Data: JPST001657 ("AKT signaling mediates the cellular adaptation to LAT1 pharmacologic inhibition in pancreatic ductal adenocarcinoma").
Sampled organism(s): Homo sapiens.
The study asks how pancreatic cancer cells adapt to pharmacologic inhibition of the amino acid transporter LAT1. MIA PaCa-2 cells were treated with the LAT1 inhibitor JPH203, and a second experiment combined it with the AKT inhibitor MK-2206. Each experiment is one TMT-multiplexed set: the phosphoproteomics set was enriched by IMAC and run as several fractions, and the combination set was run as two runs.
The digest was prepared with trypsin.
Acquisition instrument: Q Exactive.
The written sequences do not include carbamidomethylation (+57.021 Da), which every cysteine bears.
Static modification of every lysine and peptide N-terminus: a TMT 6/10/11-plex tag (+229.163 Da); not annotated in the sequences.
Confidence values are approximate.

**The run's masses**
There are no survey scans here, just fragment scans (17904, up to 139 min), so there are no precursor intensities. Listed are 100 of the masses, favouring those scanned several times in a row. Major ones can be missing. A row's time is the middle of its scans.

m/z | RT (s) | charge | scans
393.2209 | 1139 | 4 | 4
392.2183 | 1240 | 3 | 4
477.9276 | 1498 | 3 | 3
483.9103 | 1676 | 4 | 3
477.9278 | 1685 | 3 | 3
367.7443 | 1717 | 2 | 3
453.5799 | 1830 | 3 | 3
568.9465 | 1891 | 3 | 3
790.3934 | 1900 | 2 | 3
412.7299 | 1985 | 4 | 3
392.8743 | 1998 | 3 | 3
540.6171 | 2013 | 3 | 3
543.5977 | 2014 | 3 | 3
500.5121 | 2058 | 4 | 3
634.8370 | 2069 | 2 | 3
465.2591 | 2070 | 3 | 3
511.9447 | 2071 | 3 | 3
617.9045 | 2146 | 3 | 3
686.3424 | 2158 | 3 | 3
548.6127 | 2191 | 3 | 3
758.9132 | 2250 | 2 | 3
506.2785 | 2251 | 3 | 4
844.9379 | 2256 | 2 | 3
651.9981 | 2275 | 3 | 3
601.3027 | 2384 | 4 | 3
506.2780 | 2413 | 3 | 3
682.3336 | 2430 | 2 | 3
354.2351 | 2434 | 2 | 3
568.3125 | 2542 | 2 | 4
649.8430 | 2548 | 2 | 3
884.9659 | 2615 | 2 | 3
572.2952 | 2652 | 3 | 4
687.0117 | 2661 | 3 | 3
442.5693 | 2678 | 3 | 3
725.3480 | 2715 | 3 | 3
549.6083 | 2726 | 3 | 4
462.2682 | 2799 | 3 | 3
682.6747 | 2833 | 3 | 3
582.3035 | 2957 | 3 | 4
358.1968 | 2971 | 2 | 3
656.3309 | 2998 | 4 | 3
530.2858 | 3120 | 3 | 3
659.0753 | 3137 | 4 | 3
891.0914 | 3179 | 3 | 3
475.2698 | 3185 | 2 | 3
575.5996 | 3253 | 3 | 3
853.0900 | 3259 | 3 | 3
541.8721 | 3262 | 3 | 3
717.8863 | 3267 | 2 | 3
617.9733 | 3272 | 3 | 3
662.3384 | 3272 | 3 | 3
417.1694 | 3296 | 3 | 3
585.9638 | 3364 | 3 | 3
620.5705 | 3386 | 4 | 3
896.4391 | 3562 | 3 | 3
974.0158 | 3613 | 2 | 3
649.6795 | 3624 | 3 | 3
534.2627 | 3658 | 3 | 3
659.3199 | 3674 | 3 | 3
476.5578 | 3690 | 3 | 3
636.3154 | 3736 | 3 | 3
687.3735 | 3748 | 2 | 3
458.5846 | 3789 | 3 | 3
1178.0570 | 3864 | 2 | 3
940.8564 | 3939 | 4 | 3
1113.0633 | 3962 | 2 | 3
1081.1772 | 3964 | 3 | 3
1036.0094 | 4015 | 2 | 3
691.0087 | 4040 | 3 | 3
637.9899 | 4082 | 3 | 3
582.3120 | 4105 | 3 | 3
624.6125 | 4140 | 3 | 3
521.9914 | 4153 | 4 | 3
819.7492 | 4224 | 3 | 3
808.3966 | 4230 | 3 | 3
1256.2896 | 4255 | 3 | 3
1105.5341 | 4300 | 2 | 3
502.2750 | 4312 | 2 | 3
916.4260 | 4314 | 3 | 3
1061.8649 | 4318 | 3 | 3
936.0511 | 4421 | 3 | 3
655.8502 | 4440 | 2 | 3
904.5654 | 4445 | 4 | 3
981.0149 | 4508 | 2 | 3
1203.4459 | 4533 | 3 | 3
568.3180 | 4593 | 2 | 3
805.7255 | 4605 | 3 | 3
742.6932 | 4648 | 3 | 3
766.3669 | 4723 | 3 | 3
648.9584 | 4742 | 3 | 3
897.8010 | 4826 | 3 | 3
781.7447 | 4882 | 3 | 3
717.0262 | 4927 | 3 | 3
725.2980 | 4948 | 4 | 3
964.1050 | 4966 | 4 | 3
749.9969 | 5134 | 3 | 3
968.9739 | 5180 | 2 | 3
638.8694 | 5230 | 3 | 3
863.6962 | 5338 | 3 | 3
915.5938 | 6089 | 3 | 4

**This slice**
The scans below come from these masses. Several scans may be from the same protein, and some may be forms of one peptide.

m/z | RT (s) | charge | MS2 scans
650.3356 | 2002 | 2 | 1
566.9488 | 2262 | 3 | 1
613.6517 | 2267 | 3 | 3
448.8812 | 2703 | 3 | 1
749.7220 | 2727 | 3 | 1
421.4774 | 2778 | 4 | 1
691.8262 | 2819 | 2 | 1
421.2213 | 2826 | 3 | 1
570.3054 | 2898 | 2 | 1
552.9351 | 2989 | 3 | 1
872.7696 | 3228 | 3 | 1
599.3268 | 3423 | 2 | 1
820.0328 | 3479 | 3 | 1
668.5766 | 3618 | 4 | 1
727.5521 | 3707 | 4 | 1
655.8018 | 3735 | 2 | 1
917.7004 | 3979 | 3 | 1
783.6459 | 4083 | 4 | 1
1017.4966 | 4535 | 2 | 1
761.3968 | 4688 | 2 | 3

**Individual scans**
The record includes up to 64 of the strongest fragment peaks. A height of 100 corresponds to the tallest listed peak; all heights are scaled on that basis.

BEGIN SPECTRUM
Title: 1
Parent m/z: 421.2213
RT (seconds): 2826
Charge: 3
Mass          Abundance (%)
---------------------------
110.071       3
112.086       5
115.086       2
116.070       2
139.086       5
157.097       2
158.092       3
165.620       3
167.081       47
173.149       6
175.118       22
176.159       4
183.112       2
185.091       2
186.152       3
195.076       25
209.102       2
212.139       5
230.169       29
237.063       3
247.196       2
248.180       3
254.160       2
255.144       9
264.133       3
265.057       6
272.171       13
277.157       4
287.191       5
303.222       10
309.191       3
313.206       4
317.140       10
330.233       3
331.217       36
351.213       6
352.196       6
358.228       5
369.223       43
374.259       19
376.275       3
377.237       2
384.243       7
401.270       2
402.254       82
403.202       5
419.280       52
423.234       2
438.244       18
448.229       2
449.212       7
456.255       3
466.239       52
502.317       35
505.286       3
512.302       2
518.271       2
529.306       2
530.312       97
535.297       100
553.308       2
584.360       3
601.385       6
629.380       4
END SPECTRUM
Plausible peptides:
1. TAQVPS(+79.97)PPR [99%]
Protein: Apoptotic chromatin condensation inducer in the nucleus (ACIN1, Q9UKV3)
Peaks accounted for: 175.118 = y1 | 272.171 = y2 | 369.223 = y3 | 317.140 = y5^2+ | 331.217 = b1 | 402.254 = b2 | 530.312 = b3 | 629.380 = b4 | 158.092 = y1-NH3 | 254.160 = y2-H2O | 255.144 = y2-NH3 | 351.213 = y3-H2O | 352.196 = y3-NH3 | 438.244 = y4-H3PO4 | 535.297 = y5-H3PO4 | 384.243 = b2-H2O | 512.302 = b3-H2O | 303.222 = a1 | 374.259 = a2 | 502.317 = a3 | 601.385 = a4 | 237.063 = internal-PS(+79.97)-CO | 265.057 = internal-PS(+79.97) | 112.086 = imm. R-NH3 | 230.169 = tag ion

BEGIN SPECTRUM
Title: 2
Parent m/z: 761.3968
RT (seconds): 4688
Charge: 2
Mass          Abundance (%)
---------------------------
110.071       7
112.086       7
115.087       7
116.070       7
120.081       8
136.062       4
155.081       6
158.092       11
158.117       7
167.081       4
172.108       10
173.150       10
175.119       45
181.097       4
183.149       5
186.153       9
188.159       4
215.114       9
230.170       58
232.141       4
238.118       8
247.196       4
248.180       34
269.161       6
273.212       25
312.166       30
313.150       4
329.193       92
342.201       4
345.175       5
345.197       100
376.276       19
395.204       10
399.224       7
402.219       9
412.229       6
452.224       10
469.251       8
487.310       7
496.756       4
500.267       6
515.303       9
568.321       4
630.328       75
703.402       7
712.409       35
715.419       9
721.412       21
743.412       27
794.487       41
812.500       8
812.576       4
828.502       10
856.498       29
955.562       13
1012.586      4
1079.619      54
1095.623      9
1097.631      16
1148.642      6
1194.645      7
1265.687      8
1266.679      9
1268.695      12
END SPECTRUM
Plausible peptides: unidentified

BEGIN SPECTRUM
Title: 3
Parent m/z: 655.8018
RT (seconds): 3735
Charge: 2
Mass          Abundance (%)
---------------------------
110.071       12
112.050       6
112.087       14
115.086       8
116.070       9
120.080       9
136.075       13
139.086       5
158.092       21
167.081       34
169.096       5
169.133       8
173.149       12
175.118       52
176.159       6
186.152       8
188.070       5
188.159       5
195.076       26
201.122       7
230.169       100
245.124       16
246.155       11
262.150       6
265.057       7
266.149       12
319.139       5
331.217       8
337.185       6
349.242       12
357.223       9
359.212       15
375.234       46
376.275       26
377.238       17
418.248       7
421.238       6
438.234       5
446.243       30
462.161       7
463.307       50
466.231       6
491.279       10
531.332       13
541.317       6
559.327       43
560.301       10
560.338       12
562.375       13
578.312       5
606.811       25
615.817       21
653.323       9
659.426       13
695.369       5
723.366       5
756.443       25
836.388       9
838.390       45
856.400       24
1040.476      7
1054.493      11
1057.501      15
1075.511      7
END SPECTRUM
Plausible peptides:
1. FNS(+79.97)YDISR [99%]
Protein: DENN domain-containing protein 5A (DENND5A, Q6IQ26)
Peaks accounted for: 175.118 = y1 | 262.150 = y2 | 375.234 = y3 | 653.323 = y5 | 377.238 = b1 | 491.279 = b2 | 158.092 = y1-NH3 | 245.124 = y2-NH3 | 357.223 = y3-H2O | 836.388 = y7-H3PO4 | 560.301 = b3-H3PO4 | 723.366 = b4-H3PO4 | 838.390 = b5-H3PO4 | 349.242 = a1 | 606.811 = precursor-H3PO4^2+ | 112.087 = imm. R-NH3 | 120.080 = imm. F | 136.075 = imm. Y | 230.169 = tag ion

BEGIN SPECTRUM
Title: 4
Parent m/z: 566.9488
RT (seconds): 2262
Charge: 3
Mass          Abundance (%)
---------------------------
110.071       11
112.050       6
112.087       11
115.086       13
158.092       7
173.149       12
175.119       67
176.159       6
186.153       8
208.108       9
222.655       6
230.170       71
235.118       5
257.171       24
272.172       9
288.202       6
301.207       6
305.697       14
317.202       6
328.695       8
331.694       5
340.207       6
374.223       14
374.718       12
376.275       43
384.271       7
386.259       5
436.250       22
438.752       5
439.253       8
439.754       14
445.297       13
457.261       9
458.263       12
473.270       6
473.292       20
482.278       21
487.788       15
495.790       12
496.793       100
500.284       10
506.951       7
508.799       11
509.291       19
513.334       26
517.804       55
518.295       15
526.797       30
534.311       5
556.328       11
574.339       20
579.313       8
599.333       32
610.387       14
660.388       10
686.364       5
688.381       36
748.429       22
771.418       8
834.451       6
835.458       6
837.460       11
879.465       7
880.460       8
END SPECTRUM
Plausible peptides:
1. SGVTNM(+15.99)SS(+79.97)PHK [95%]
Protein: TBC1 domain family member 13 (TBC1D13, Q9NVG8)
Peaks accounted for: 376.275 = y1 | 513.334 = y2 | 257.171 = y2^2+ | 610.387 = y3 | 305.697 = y3^2+ | 317.202 = b1 | 374.223 = b2 | 473.292 = b3 | 574.339 = b4 | 688.381 = b5 | 340.207 = y4-H3PO4^2+ | 556.328 = b4-H2O | 771.418 = b6-CH4SO | 445.297 = a3 | 660.388 = a5 | 110.071 = imm. H | 230.170 = tag ion

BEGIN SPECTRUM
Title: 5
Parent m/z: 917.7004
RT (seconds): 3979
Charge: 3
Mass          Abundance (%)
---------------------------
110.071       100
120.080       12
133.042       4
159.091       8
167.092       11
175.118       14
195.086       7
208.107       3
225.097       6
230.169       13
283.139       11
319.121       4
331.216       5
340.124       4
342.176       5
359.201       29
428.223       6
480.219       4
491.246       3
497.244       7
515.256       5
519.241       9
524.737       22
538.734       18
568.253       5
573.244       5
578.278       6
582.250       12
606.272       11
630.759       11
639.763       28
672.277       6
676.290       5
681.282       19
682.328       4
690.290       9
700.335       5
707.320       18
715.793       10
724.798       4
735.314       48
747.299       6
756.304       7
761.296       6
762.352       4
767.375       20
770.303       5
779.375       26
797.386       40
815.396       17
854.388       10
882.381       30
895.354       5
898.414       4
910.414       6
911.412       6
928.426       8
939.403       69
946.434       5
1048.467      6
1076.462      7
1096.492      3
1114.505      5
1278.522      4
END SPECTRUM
Plausible peptides:
1. ECSEFGHSDTCWMPGQSS(+79.97)PSR [95%]
Protein: Isoform 2 of Protocadherin-1 (PCDH1, Q08174-2)
Peaks accounted for: 175.118 = y1 | 359.201 = y3 | 895.354 = y8 | 519.241 = b2 | 606.272 = b3 | 735.314 = b4 | 882.381 = b5 | 939.403 = b6 | 1076.462 = b7 | 538.734 = b7^2+ | 582.250 = b8^2+ | 1278.522 = b9 | 639.763 = b9^2+ | 690.290 = b10^2+ | 770.303 = b11^2+ | 342.176 = y3-NH3 | 428.223 = y4-H3PO4 | 515.256 = y5-H3PO4 | 700.335 = y7-H3PO4 | 797.386 = y8-H3PO4 | 928.426 = y9-H3PO4 | 1114.505 = y10-H3PO4 | 573.244 = b8-H2O^2+ | 630.759 = b9-H2O^2+ | 681.282 = b10-H2O^2+ | 761.296 = b11-H2O^2+ | 331.216 = a1 | 491.246 = a2 | 578.278 = a3 | 707.320 = a4 | 854.388 = a5 | 911.412 = a6 | 1048.467 = a7 | 167.092 = internal-GH-CO | 195.086 = internal-GH | 225.097 = internal-HS | 283.139 = internal-PGQ | 340.124 = internal-HSD | 110.071 = imm. H | 120.080 = imm. F | 133.042 = imm. C(cam) | 159.091 = imm. W | 230.169 = tag ion

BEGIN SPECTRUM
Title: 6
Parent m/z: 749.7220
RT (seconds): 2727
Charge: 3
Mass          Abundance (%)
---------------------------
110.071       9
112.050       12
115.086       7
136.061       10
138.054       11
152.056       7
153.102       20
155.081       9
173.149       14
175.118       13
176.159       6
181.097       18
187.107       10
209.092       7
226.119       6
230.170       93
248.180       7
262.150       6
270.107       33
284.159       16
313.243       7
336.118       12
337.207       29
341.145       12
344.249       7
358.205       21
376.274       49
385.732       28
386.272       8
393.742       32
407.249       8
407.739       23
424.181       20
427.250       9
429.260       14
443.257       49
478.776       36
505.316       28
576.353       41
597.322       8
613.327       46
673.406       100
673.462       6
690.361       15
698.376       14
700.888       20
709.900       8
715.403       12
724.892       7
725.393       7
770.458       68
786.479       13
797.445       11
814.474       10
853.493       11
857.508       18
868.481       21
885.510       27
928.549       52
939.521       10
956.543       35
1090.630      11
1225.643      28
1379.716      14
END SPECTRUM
Plausible peptides:
1. RQSNVAAPGDAT(+79.97)PPAEK [99%]
Protein: Serine/threonine-protein phosphatase 1 regulatory subunit 10 (PPP1R10, Q96QC0)
Peaks accounted for: 376.274 = y1 | 505.316 = y2 | 576.353 = y3 | 673.406 = y4 | 337.207 = y4^2+ | 770.458 = y5 | 385.732 = y5^2+ | 386.272 = b1 | 715.403 = b4 | 358.205 = b4^2+ | 814.474 = b5 | 407.739 = b5^2+ | 885.510 = b6 | 443.257 = b6^2+ | 956.543 = b7 | 478.776 = b7^2+ | 1225.643 = b10 | 613.327 = b10^2+ | 853.493 = y6-H3PO4 | 427.250 = y6-H3PO4^2+ | 597.322 = y10-H3PO4^2+ | 698.376 = b4-NH3 | 797.445 = b5-NH3 | 868.481 = b6-NH3 | 939.521 = b7-NH3 | 1379.716 = b12-H3PO4 | 690.361 = b12-H3PO4^2+ | 786.479 = a5 | 857.508 = a6 | 928.549 = a7 | 155.081 = internal-PG | 226.119 = internal-APG | 270.107 = internal-PGD | 341.145 = internal-APGD | 230.170 = tag ion

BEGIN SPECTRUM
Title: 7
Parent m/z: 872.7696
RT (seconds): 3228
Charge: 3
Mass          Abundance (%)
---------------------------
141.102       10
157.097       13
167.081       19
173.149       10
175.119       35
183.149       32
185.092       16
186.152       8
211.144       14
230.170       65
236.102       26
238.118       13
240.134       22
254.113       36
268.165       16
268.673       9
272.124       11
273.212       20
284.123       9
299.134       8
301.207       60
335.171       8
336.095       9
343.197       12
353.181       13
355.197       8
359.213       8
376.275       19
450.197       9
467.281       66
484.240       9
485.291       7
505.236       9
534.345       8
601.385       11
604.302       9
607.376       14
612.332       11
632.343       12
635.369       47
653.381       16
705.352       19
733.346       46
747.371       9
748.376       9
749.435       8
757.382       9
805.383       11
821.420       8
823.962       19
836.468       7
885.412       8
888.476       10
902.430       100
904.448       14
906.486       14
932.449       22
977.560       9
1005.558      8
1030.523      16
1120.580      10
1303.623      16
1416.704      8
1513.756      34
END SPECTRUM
Plausible peptides: no reliable match

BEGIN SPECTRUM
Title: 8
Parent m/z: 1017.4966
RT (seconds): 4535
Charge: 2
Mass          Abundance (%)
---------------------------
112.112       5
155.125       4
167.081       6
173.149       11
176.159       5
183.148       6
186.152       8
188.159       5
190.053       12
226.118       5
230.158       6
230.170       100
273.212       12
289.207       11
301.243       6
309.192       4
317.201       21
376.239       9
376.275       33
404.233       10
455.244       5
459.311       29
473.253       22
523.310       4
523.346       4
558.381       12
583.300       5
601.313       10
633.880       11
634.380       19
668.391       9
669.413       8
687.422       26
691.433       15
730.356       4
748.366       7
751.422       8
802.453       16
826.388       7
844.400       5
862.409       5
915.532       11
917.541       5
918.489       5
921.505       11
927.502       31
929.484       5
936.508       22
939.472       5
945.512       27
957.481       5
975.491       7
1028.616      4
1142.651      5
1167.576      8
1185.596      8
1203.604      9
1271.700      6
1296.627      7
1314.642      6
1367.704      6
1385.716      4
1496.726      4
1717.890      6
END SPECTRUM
Plausible peptides:
1. SSS(+79.97)QENLLDEVM(+15.99)K [98%]
Protein: Girdin (CCDC88A, Q3V6T2)
Peaks accounted for: 376.275 = y1 | 523.310 = y2 | 751.422 = y4 | 317.201 = b1 | 404.233 = b2 | 459.311 = y2-CH4SO | 558.381 = y3-CH4SO | 687.422 = y4-CH4SO | 802.453 = y5-CH4SO | 915.532 = y6-CH4SO | 1028.616 = y7-CH4SO | 1271.700 = y9-CH4SO | 473.253 = b3-H3PO4 | 601.313 = b4-H3PO4 | 730.356 = b5-H3PO4 | 844.400 = b6-H3PO4 | 957.481 = b7-H3PO4 | 1185.596 = b9-H3PO4 | 1314.642 = b10-H3PO4 | 289.207 = a1 | 376.239 = a2 | 230.170 = tag ion

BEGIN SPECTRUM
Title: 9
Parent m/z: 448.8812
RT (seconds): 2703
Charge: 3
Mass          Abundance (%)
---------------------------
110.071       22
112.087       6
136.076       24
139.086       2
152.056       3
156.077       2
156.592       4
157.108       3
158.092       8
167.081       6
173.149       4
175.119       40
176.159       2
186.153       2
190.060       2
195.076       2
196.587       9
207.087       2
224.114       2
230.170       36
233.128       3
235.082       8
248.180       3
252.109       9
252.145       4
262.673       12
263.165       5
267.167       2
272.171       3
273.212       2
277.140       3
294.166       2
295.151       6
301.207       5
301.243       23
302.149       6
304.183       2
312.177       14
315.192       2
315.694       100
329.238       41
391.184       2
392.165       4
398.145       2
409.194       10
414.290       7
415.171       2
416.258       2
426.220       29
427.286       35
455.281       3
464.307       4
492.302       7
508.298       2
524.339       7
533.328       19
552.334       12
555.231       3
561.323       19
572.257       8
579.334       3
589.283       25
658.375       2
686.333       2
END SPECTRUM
Plausible peptides:
1. VYS(+79.97)PYNHR [99%]
Protein: E3 ubiquitin-protein ligase Topors (TOPORS, Q9NS56)
Peaks accounted for: 175.119 = y1 | 312.177 = y2 | 156.592 = y2^2+ | 426.220 = y3 | 589.283 = y4 | 686.333 = y5 | 329.238 = b1 | 492.302 = b2 | 157.108 = y1-H2O | 158.092 = y1-NH3 | 294.166 = y2-H2O | 409.194 = y3-NH3 | 572.257 = y4-NH3 | 561.323 = b3-H3PO4 | 658.375 = b4-H3PO4 | 301.243 = a1 | 464.307 = a2 | 224.114 = internal-NH-CO | 252.109 = internal-NH | 415.171 = internal-YNH | 110.071 = imm. H | 112.087 = imm. R-NH3 | 136.076 = imm. Y | 230.170 = tag ion

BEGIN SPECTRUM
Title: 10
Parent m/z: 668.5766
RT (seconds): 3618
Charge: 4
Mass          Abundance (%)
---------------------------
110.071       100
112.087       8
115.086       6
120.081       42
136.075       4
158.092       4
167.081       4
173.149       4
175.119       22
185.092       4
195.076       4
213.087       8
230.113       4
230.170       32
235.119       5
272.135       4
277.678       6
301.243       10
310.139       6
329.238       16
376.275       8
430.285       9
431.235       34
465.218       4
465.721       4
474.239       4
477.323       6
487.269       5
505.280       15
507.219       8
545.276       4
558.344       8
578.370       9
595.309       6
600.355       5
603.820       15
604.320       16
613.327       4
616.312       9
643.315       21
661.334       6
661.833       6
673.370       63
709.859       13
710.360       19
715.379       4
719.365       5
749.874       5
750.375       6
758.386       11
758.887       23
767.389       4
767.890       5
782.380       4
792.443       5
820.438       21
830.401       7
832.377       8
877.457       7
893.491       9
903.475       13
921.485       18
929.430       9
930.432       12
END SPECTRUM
Plausible peptides:
1. VTQDFTHPPDQS(+79.97)PLRPDAANR [99%]
Protein: TBC1 domain family member 2A (TBC1D2, Q9BYX2)
Peaks accounted for: 175.119 = y1 | 431.235 = y4 | 643.315 = y6 | 505.280 = y9^2+ | 329.238 = b1 | 430.285 = b2 | 558.344 = b3 | 673.370 = b4 | 820.438 = b5 | 921.485 = b6 | 158.092 = y1-NH3 | 272.135 = y2-NH3 | 603.820 = y11-H3PO4^2+ | 661.334 = y12-H3PO4^2+ | 709.859 = y13-H3PO4^2+ | 758.386 = y14-H3PO4^2+ | 903.475 = b6-H2O | 301.243 = a1 | 792.443 = a5 | 893.491 = a6 | 185.092 = internal-PD-CO | 213.087 = internal-PD | 230.113 = internal-TQ | 235.119 = internal-HP | 310.139 = internal-PPD | 110.071 = imm. H | 112.087 = imm. R-NH3 | 120.081 = imm. F | 230.170 = tag ion | 604.320 = y11-H3PO4^2+ iso1 | 661.833 = y12-H3PO4^2+ iso1 | 710.360 = y13-H3PO4^2+ iso1

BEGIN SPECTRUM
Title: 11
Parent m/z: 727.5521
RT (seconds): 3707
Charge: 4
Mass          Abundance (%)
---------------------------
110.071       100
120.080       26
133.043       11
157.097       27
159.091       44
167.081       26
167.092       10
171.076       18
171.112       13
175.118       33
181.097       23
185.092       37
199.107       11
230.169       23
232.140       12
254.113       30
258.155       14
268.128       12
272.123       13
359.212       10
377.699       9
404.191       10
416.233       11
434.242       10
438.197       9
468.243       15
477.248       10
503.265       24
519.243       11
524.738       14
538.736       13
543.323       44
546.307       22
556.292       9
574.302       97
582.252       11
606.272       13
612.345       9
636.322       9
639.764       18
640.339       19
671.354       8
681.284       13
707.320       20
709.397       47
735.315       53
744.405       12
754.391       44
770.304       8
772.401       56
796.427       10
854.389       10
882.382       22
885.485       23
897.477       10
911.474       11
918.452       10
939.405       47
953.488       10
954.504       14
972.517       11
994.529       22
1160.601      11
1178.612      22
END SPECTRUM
Compared with scan 5, this peptide measures about 156.10 Da heavier. Recurring here: that scan's b4, b5, b6, b7^2+, b8^2+, b9^2+, b11^2+ and y1.
Plausible peptides:
1. ECSEFGHSDTCWMPGQSS(+79.97)PSRR [65%]
2. ECSEFGHSDTCWMPGQS(+79.97)SPSRR [30%]
3. ECSEFGHSDTCWMPGQSSPS(+79.97)RR [5%]
Localization is not certain.
Protein: Isoform 2 of Protocadherin-1 (PCDH1, Q08174-2)
Peaks accounted for (first sequence): 175.118 = y1 | 258.155 = y4^2+ | 359.212 = b1 | 519.243 = b2 | 606.272 = b3 | 735.315 = b4 | 882.382 = b5 | 939.405 = b6 | 538.736 = b7^2+ | 582.252 = b8^2+ | 639.764 = b9^2+ | 770.304 = b11^2+ | 671.354 = y6-H3PO4 | 953.488 = y9-H3PO4 | 477.248 = y9-H3PO4^2+ | 681.284 = b10-H2O^2+ | 707.320 = a4 | 854.389 = a5 | 110.071 = imm. H | 120.080 = imm. F | 133.043 = imm. C(cam) | 159.091 = imm. W | 230.169 = tag ion

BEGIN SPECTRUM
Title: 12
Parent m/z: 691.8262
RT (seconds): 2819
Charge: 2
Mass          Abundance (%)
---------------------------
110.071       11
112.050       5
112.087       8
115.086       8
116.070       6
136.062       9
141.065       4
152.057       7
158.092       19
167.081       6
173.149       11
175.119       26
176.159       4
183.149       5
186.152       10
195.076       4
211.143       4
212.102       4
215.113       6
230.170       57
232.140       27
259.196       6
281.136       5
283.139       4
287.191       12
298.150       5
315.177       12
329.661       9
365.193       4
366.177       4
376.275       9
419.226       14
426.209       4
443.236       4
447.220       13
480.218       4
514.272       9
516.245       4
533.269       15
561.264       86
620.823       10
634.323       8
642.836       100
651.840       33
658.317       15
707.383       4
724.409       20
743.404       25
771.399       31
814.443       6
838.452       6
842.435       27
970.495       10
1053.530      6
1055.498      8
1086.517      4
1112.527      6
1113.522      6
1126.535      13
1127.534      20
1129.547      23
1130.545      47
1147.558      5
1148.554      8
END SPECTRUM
Plausible peptides:
1. GCNPLAQT(+79.97)GR [99%]
Protein: Rhophilin-2 (RHPN2, Q8IUC4)
Peaks accounted for: 175.119 = y1 | 232.140 = y2 | 287.191 = b1 | 447.220 = b2 | 561.264 = b3 | 658.317 = b4 | 771.399 = b5 | 842.435 = b6 | 970.495 = b7 | 158.092 = y1-NH3 | 215.113 = y2-NH3 | 315.177 = y3-H3PO4 | 443.236 = y4-H3PO4 | 514.272 = y5-H3PO4 | 724.409 = y7-H3PO4 | 838.452 = y8-H3PO4 | 1053.530 = b8-H3PO4 | 259.196 = a1 | 419.226 = a2 | 533.269 = a3 | 743.404 = a5 | 814.443 = a6 | 642.836 = precursor-H3PO4^2+ | 183.149 = internal-PL-CO | 211.143 = internal-PL | 212.102 = internal-NP | 112.087 = imm. R-NH3 | 230.170 = tag ion

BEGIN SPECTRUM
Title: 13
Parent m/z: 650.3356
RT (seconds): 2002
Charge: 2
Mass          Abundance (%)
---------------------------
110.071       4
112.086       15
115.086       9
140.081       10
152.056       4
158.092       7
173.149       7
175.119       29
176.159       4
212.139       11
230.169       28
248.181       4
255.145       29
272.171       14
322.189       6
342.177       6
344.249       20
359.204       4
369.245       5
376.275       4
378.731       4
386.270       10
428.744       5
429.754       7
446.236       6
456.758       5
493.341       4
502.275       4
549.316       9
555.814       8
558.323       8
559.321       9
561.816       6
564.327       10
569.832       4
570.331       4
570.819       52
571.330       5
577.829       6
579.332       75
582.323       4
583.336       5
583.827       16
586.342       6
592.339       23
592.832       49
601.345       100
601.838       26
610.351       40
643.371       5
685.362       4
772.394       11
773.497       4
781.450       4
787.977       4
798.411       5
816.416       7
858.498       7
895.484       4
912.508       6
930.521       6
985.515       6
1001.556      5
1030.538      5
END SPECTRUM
Plausible peptides:
1. RSTS(+79.97)LSSPR [55%]
2. RS(+79.97)TSLSSPR [30%]
3. RST(+79.97)SLSSPR [15%]
Localization is not certain.
Protein: E3 ubiquitin-protein ligase Topors (TOPORS, Q9NS56)
Peaks accounted for (first sequence): 175.119 = y1 | 272.171 = y2 | 359.204 = y3 | 446.236 = y4 | 559.321 = y5 | 386.270 = b1 | 158.092 = y1-NH3 | 255.145 = y2-NH3 | 342.177 = y3-NH3 | 816.416 = y8-H3PO4 | 643.371 = b4-H3PO4 | 322.189 = b4-H3PO4^2+ | 378.731 = b5-H3PO4^2+ | 930.521 = b7-H3PO4 | 601.345 = precursor-H3PO4^2+ | 112.086 = imm. R-NH3 | 230.169 = tag ion

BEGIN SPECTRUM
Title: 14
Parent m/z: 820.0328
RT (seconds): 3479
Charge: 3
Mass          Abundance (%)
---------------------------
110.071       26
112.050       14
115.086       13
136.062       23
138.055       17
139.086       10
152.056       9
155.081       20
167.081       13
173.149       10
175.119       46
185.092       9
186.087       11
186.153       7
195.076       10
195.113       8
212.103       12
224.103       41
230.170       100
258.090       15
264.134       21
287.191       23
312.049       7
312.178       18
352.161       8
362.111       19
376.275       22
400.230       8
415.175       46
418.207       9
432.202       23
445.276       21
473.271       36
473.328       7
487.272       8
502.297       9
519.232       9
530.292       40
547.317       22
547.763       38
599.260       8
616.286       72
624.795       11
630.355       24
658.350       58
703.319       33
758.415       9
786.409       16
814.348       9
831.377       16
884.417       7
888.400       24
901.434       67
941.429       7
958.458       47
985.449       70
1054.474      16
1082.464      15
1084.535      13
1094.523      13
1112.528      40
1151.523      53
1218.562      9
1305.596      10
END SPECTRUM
Plausible peptides:
1. GWGQQDGPGPPS(+79.97)PGQSPSPCR [99%]
Protein: Capping protein, Arp2/3 and myosin-I linker protein 2 (CARMIL2, Q6F5E8)
Peaks accounted for: 175.119 = y1 | 432.202 = y3 | 519.232 = y4 | 616.286 = y5 | 703.319 = y6 | 352.161 = y6^2+ | 831.377 = y7 | 888.400 = y8 | 985.449 = y9 | 287.191 = b1 | 473.271 = b2 | 530.292 = b3 | 658.350 = b4 | 786.409 = b5 | 901.434 = b6 | 958.458 = b7 | 1112.528 = b9 | 415.175 = y3-NH3 | 599.260 = y5-NH3 | 1054.474 = y10-H3PO4 | 1151.523 = y11-H3PO4 | 624.795 = y12-H3PO4^2+ | 1305.596 = y13-H3PO4 | 884.417 = b6-NH3 | 941.429 = b7-NH3 | 1094.523 = b9-H2O | 445.276 = a2 | 502.297 = a3 | 630.355 = a4 | 758.415 = a5 | 1084.535 = a9 | 814.348 = precursor-NH3^3+ | 155.081 = internal-GP | 167.081 = internal-SP-H2O | 185.092 = internal-SP | 186.087 = internal-GQ | 195.113 = internal-PP | 212.103 = internal-GPG | 258.090 = internal-PC | 362.111 = internal-PPS(+79.97) | 230.170 = tag ion

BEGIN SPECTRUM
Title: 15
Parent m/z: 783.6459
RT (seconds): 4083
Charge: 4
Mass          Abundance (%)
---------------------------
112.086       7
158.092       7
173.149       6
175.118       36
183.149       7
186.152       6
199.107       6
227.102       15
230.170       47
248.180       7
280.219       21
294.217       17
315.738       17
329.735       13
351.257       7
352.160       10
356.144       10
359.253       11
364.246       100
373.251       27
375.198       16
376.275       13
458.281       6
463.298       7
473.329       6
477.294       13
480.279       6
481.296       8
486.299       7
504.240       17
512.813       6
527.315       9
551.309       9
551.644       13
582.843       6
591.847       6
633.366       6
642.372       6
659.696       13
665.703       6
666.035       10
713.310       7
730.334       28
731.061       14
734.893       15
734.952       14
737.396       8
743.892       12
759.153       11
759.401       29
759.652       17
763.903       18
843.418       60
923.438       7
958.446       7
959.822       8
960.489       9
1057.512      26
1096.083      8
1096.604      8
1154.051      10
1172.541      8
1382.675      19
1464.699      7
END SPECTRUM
Plausible peptides:
1. KAS(+79.97)PEAASTPRDPIDVDLPEEAER [98%]
Protein: Protein PML (PML, P29590)
Peaks accounted for: 175.118 = y1 | 375.198 = y3 | 504.240 = y4 | 730.334 = y6 | 843.418 = y7 | 958.446 = y8 | 1057.512 = y9 | 1172.541 = y10 | 1382.675 = y12 | 1154.051 = y21^2+ | 294.217 = b1^2+ | 329.735 = b2^2+ | 158.092 = y1-NH3 | 713.310 = y6-NH3 | 364.246 = b3-H3PO4^2+ | 477.294 = b5-H3PO4^2+ | 512.813 = b6-H3PO4^2+ | 591.847 = b8-H3PO4^2+ | 642.372 = b9-H3PO4^2+ | 1096.083 = b17-H3PO4^2+ | 759.153 = precursor-H3PO4^4+ | 199.107 = internal-TP | 227.102 = internal-PE | 356.144 = internal-PEE | 112.086 = imm. R-NH3 | 230.170 = tag ion | 759.401 = precursor-H3PO4^4+ iso1 | 759.652 = precursor-H3PO4^4+ iso2

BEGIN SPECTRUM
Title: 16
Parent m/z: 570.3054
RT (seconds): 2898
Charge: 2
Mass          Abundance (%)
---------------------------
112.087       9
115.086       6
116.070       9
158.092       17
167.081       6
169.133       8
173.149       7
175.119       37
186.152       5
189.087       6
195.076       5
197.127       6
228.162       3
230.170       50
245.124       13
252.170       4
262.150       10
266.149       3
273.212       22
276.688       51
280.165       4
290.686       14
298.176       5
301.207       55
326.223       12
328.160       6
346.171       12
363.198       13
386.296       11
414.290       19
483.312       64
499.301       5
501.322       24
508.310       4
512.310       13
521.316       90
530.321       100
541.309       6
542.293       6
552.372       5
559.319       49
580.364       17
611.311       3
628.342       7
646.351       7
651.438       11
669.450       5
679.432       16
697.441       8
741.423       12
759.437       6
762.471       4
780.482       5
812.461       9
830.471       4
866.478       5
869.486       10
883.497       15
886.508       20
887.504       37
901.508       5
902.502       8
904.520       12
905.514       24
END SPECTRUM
Plausible peptides:
1. ALS(+79.97)PVTSR [99%]
Protein: E1A-binding protein p400 (EP400, Q96L91)
Peaks accounted for: 175.119 = y1 | 262.150 = y2 | 363.198 = y3 | 559.319 = y5 | 280.165 = y5^2+ | 301.207 = b1 | 414.290 = b2 | 158.092 = y1-NH3 | 245.124 = y2-NH3 | 346.171 = y3-NH3 | 541.309 = y5-H2O | 542.293 = y5-NH3 | 628.342 = y6-H3PO4 | 741.423 = y7-H3PO4 | 483.312 = b3-H3PO4 | 580.364 = b4-H3PO4 | 679.432 = b5-H3PO4 | 780.482 = b6-H3PO4 | 273.212 = a1 | 386.296 = a2 | 521.316 = precursor-H3PO4^2+ | 169.133 = internal-PV-CO | 189.087 = internal-TS | 197.127 = internal-PV | 298.176 = internal-PVT | 112.087 = imm. R-NH3 | 230.170 = tag ion

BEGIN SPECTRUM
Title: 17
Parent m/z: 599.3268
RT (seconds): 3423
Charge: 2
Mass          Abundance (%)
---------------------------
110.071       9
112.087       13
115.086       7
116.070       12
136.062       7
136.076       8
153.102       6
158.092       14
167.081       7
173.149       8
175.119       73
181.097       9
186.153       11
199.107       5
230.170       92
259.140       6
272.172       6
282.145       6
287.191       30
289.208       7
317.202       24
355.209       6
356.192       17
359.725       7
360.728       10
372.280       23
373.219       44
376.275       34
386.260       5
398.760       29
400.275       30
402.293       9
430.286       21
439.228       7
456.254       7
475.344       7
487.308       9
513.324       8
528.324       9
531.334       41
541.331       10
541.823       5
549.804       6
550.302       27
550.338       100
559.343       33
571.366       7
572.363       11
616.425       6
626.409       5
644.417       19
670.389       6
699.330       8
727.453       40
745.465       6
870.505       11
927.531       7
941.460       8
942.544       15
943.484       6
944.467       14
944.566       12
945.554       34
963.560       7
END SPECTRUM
Plausible peptides:
1. SLTLT(+79.97)PTR [99%]
Protein: Girdin (CCDC88A, Q3V6T2)
Peaks accounted for: 175.119 = y1 | 373.219 = y3 | 317.202 = b1 | 430.286 = b2 | 531.334 = b3 | 644.417 = b4 | 158.092 = y1-NH3 | 259.140 = y2-NH3 | 355.209 = y3-H2O | 356.192 = y3-NH3 | 456.254 = y4-H3PO4 | 670.389 = y6-H3PO4 | 513.324 = b3-H2O | 626.409 = b4-H2O | 727.453 = b5-H3PO4 | 289.208 = a1 | 402.293 = a2 | 616.425 = a4 | 550.338 = precursor-H3PO4^2+ | 181.097 = internal-PT-H2O | 199.107 = internal-PT | 112.087 = imm. R-NH3 | 230.170 = tag ion

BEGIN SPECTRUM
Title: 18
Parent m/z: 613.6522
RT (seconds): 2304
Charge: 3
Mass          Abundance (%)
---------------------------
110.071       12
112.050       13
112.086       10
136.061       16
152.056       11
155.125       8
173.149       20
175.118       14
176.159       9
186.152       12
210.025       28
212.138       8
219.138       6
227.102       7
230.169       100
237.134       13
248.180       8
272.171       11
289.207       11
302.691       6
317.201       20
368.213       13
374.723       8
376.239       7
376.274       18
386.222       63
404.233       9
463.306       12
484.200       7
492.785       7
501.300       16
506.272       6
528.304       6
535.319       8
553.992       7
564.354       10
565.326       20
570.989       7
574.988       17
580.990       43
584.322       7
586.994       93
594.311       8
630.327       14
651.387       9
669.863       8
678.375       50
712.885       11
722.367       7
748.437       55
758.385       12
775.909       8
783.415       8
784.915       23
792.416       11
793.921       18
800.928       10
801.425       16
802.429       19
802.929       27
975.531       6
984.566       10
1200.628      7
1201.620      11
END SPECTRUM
Plausible peptides:
1. SS(+79.97)PEQPRPSTSK [99%]
Protein: Protein PML (PML, P29590)
Peaks accounted for: 376.274 = y1 | 463.306 = y2 | 564.354 = y3 | 651.387 = y4 | 748.437 = y5 | 374.723 = y5^2+ | 501.300 = y7^2+ | 565.326 = y8^2+ | 678.375 = y10^2+ | 317.201 = b1 | 484.200 = b2 | 984.566 = y7-NH3 | 492.785 = y7-NH3^2+ | 669.863 = y10-NH3^2+ | 712.885 = y11-H3PO4^2+ | 386.222 = b2-H3PO4 | 289.207 = a1 | 580.990 = precursor-H3PO4^3+ | 112.086 = imm. R-NH3 | 230.169 = tag ion

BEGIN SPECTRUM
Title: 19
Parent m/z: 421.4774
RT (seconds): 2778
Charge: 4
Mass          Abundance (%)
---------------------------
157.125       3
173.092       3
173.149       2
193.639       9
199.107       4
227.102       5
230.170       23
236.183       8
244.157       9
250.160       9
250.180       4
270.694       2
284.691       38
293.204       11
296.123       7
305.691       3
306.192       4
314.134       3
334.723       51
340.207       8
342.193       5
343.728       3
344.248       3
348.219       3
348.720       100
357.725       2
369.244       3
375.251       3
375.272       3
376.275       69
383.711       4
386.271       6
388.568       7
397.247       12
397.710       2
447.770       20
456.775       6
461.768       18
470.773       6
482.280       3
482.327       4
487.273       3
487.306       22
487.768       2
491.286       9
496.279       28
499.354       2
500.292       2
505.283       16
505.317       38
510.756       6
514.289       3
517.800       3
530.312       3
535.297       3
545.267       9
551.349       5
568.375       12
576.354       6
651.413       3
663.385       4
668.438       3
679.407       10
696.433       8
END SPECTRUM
Plausible peptides:
1. RLS(+79.97)QPESAEK [99%]
Protein: Apoptotic chromatin condensation inducer in the nucleus (ACIN1, Q9UKV3)
Peaks accounted for: 376.275 = y1 | 505.317 = y2 | 576.354 = y3 | 663.385 = y4 | 386.271 = b1 | 193.639 = b1^2+ | 499.354 = b2 | 250.180 = b2^2+ | 397.710 = b4^2+ | 510.756 = b6^2+ | 487.306 = y2-H2O | 244.157 = y2-H2O^2+ | 482.327 = b2-NH3 | 568.375 = b3-H3PO4 | 284.691 = b3-H3PO4^2+ | 696.433 = b4-H3PO4 | 348.720 = b4-H3PO4^2+ | 397.247 = b5-H3PO4^2+ | 461.768 = b6-H3PO4^2+ | 505.283 = b7-H3PO4^2+ | 545.267 = b7-H2O^2+ | 199.107 = internal-PE-CO | 227.102 = internal-PE | 296.123 = internal-PES-H2O | 314.134 = internal-PES | 230.170 = tag ion

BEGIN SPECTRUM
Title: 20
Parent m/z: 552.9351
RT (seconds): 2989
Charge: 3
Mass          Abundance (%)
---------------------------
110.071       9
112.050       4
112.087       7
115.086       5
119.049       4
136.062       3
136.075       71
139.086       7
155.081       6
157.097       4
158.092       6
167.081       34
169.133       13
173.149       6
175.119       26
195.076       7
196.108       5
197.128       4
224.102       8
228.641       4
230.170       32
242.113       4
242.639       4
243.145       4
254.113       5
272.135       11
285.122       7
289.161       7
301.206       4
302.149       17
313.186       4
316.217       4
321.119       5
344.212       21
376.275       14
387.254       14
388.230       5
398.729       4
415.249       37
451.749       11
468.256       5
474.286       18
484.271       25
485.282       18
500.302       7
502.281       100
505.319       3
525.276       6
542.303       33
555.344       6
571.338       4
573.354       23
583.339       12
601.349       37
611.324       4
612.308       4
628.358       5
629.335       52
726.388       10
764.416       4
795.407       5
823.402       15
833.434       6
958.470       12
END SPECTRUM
Plausible peptides:
1. NASVYS(+79.97)PSGPVNR [99%]
Protein: E3 ubiquitin-protein ligase Topors (TOPORS, Q9NS56)
Peaks accounted for: 175.119 = y1 | 289.161 = y2 | 388.230 = y3 | 485.282 = y4 | 243.145 = y4^2+ | 542.303 = y5 | 629.335 = y6 | 726.388 = y7 | 344.212 = b1 | 415.249 = b2 | 502.281 = b3 | 601.349 = b4 | 764.416 = b5 | 158.092 = y1-NH3 | 272.135 = y2-NH3 | 468.256 = y4-NH3 | 525.276 = y5-NH3 | 611.324 = y6-H2O | 612.308 = y6-NH3 | 795.407 = y8-H3PO4 | 958.470 = y9-H3PO4 | 484.271 = b3-H2O | 583.339 = b4-H2O | 833.434 = b6-H3PO4 | 316.217 = a1 | 387.254 = a2 | 474.286 = a3 | 573.354 = a4 | 155.081 = internal-GP | 169.133 = internal-PV-CO | 197.128 = internal-PV | 224.102 = internal-PSG-H2O | 242.113 = internal-PSG | 112.087 = imm. R-NH3 | 136.075 = imm. Y | 230.170 = tag ion

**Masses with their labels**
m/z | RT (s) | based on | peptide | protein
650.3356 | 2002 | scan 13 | RSTS(+79.97)LSSPR (site uncertain) | TOPORS
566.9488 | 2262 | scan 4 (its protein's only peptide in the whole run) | SGVTNM(+15.99)SS(+79.97)PHK | TBC1D13 (rests on one peptide)
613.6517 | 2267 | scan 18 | SS(+79.97)PEQPRPSTSK | PML
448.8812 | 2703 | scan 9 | VYS(+79.97)PYNHR | TOPORS
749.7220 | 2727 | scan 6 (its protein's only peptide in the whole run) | RQSNVAAPGDAT(+79.97)PPAEK | PPP1R10 (rests on one peptide)
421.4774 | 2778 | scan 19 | RLS(+79.97)QPESAEK | ACIN1
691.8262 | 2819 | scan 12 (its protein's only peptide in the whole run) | GCNPLAQT(+79.97)GR | RHPN2 (rests on one peptide)
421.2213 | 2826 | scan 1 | TAQVPS(+79.97)PPR | ACIN1
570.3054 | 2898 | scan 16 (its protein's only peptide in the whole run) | ALS(+79.97)PVTSR | EP400 (rests on one peptide)
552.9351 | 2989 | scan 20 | NASVYS(+79.97)PSGPVNR | TOPORS
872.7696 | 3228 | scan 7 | unknown | -
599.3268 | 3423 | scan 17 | SLTLT(+79.97)PTR | CCDC88A
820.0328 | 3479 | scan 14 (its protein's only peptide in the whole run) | GWGQQDGPGPPS(+79.97)PGQSPSPCR | CARMIL2 (rests on one peptide)
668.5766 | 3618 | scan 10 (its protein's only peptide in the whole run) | VTQDFTHPPDQS(+79.97)PLRPDAANR | TBC1D2 (rests on one peptide)
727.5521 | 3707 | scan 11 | ECSEFGHSDTCWMPGQSS(+79.97)PSRR (site uncertain) | PCDH1
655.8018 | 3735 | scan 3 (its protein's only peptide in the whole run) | FNS(+79.97)YDISR | DENND5A (rests on one peptide)
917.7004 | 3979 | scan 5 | ECSEFGHSDTCWMPGQSS(+79.97)PSR | PCDH1
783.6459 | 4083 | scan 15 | KAS(+79.97)PEAASTPRDPIDVDLPEEAER | PML
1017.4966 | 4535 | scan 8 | SSS(+79.97)QENLLDEVM(+15.99)K | CCDC88A
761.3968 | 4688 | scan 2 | unknown | -

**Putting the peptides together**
- Scans 1 and 19: 2 peptides of Apoptotic chromatin condensation inducer in the nucleus (ACIN1, Q9UKV3). These scans cover residues 708-717 and 999-1007 of its 1341 residues.
- Scans 5 and 11: 2 peptides of Isoform 2 of Protocadherin-1 (PCDH1, Q08174-2). These scans cover residues 1123-1144 of its 1237 residues.
- Scans 8 and 17: 2 peptides of Girdin (CCDC88A, Q3V6T2). These scans cover residues 1417-1424 and 1700-1712 of its 1871 residues.
- Scans 9, 13 and 20: 3 peptides of E3 ubiquitin-protein ligase Topors (TOPORS, Q9NS56). These scans cover residues 189-201, 564-572 and 583-590 of its 1045 residues.
- Scans 15 and 18: 2 peptides of Protein PML (PML, P29590). These scans cover residues 401-424 and 504-515 of its 882 residues.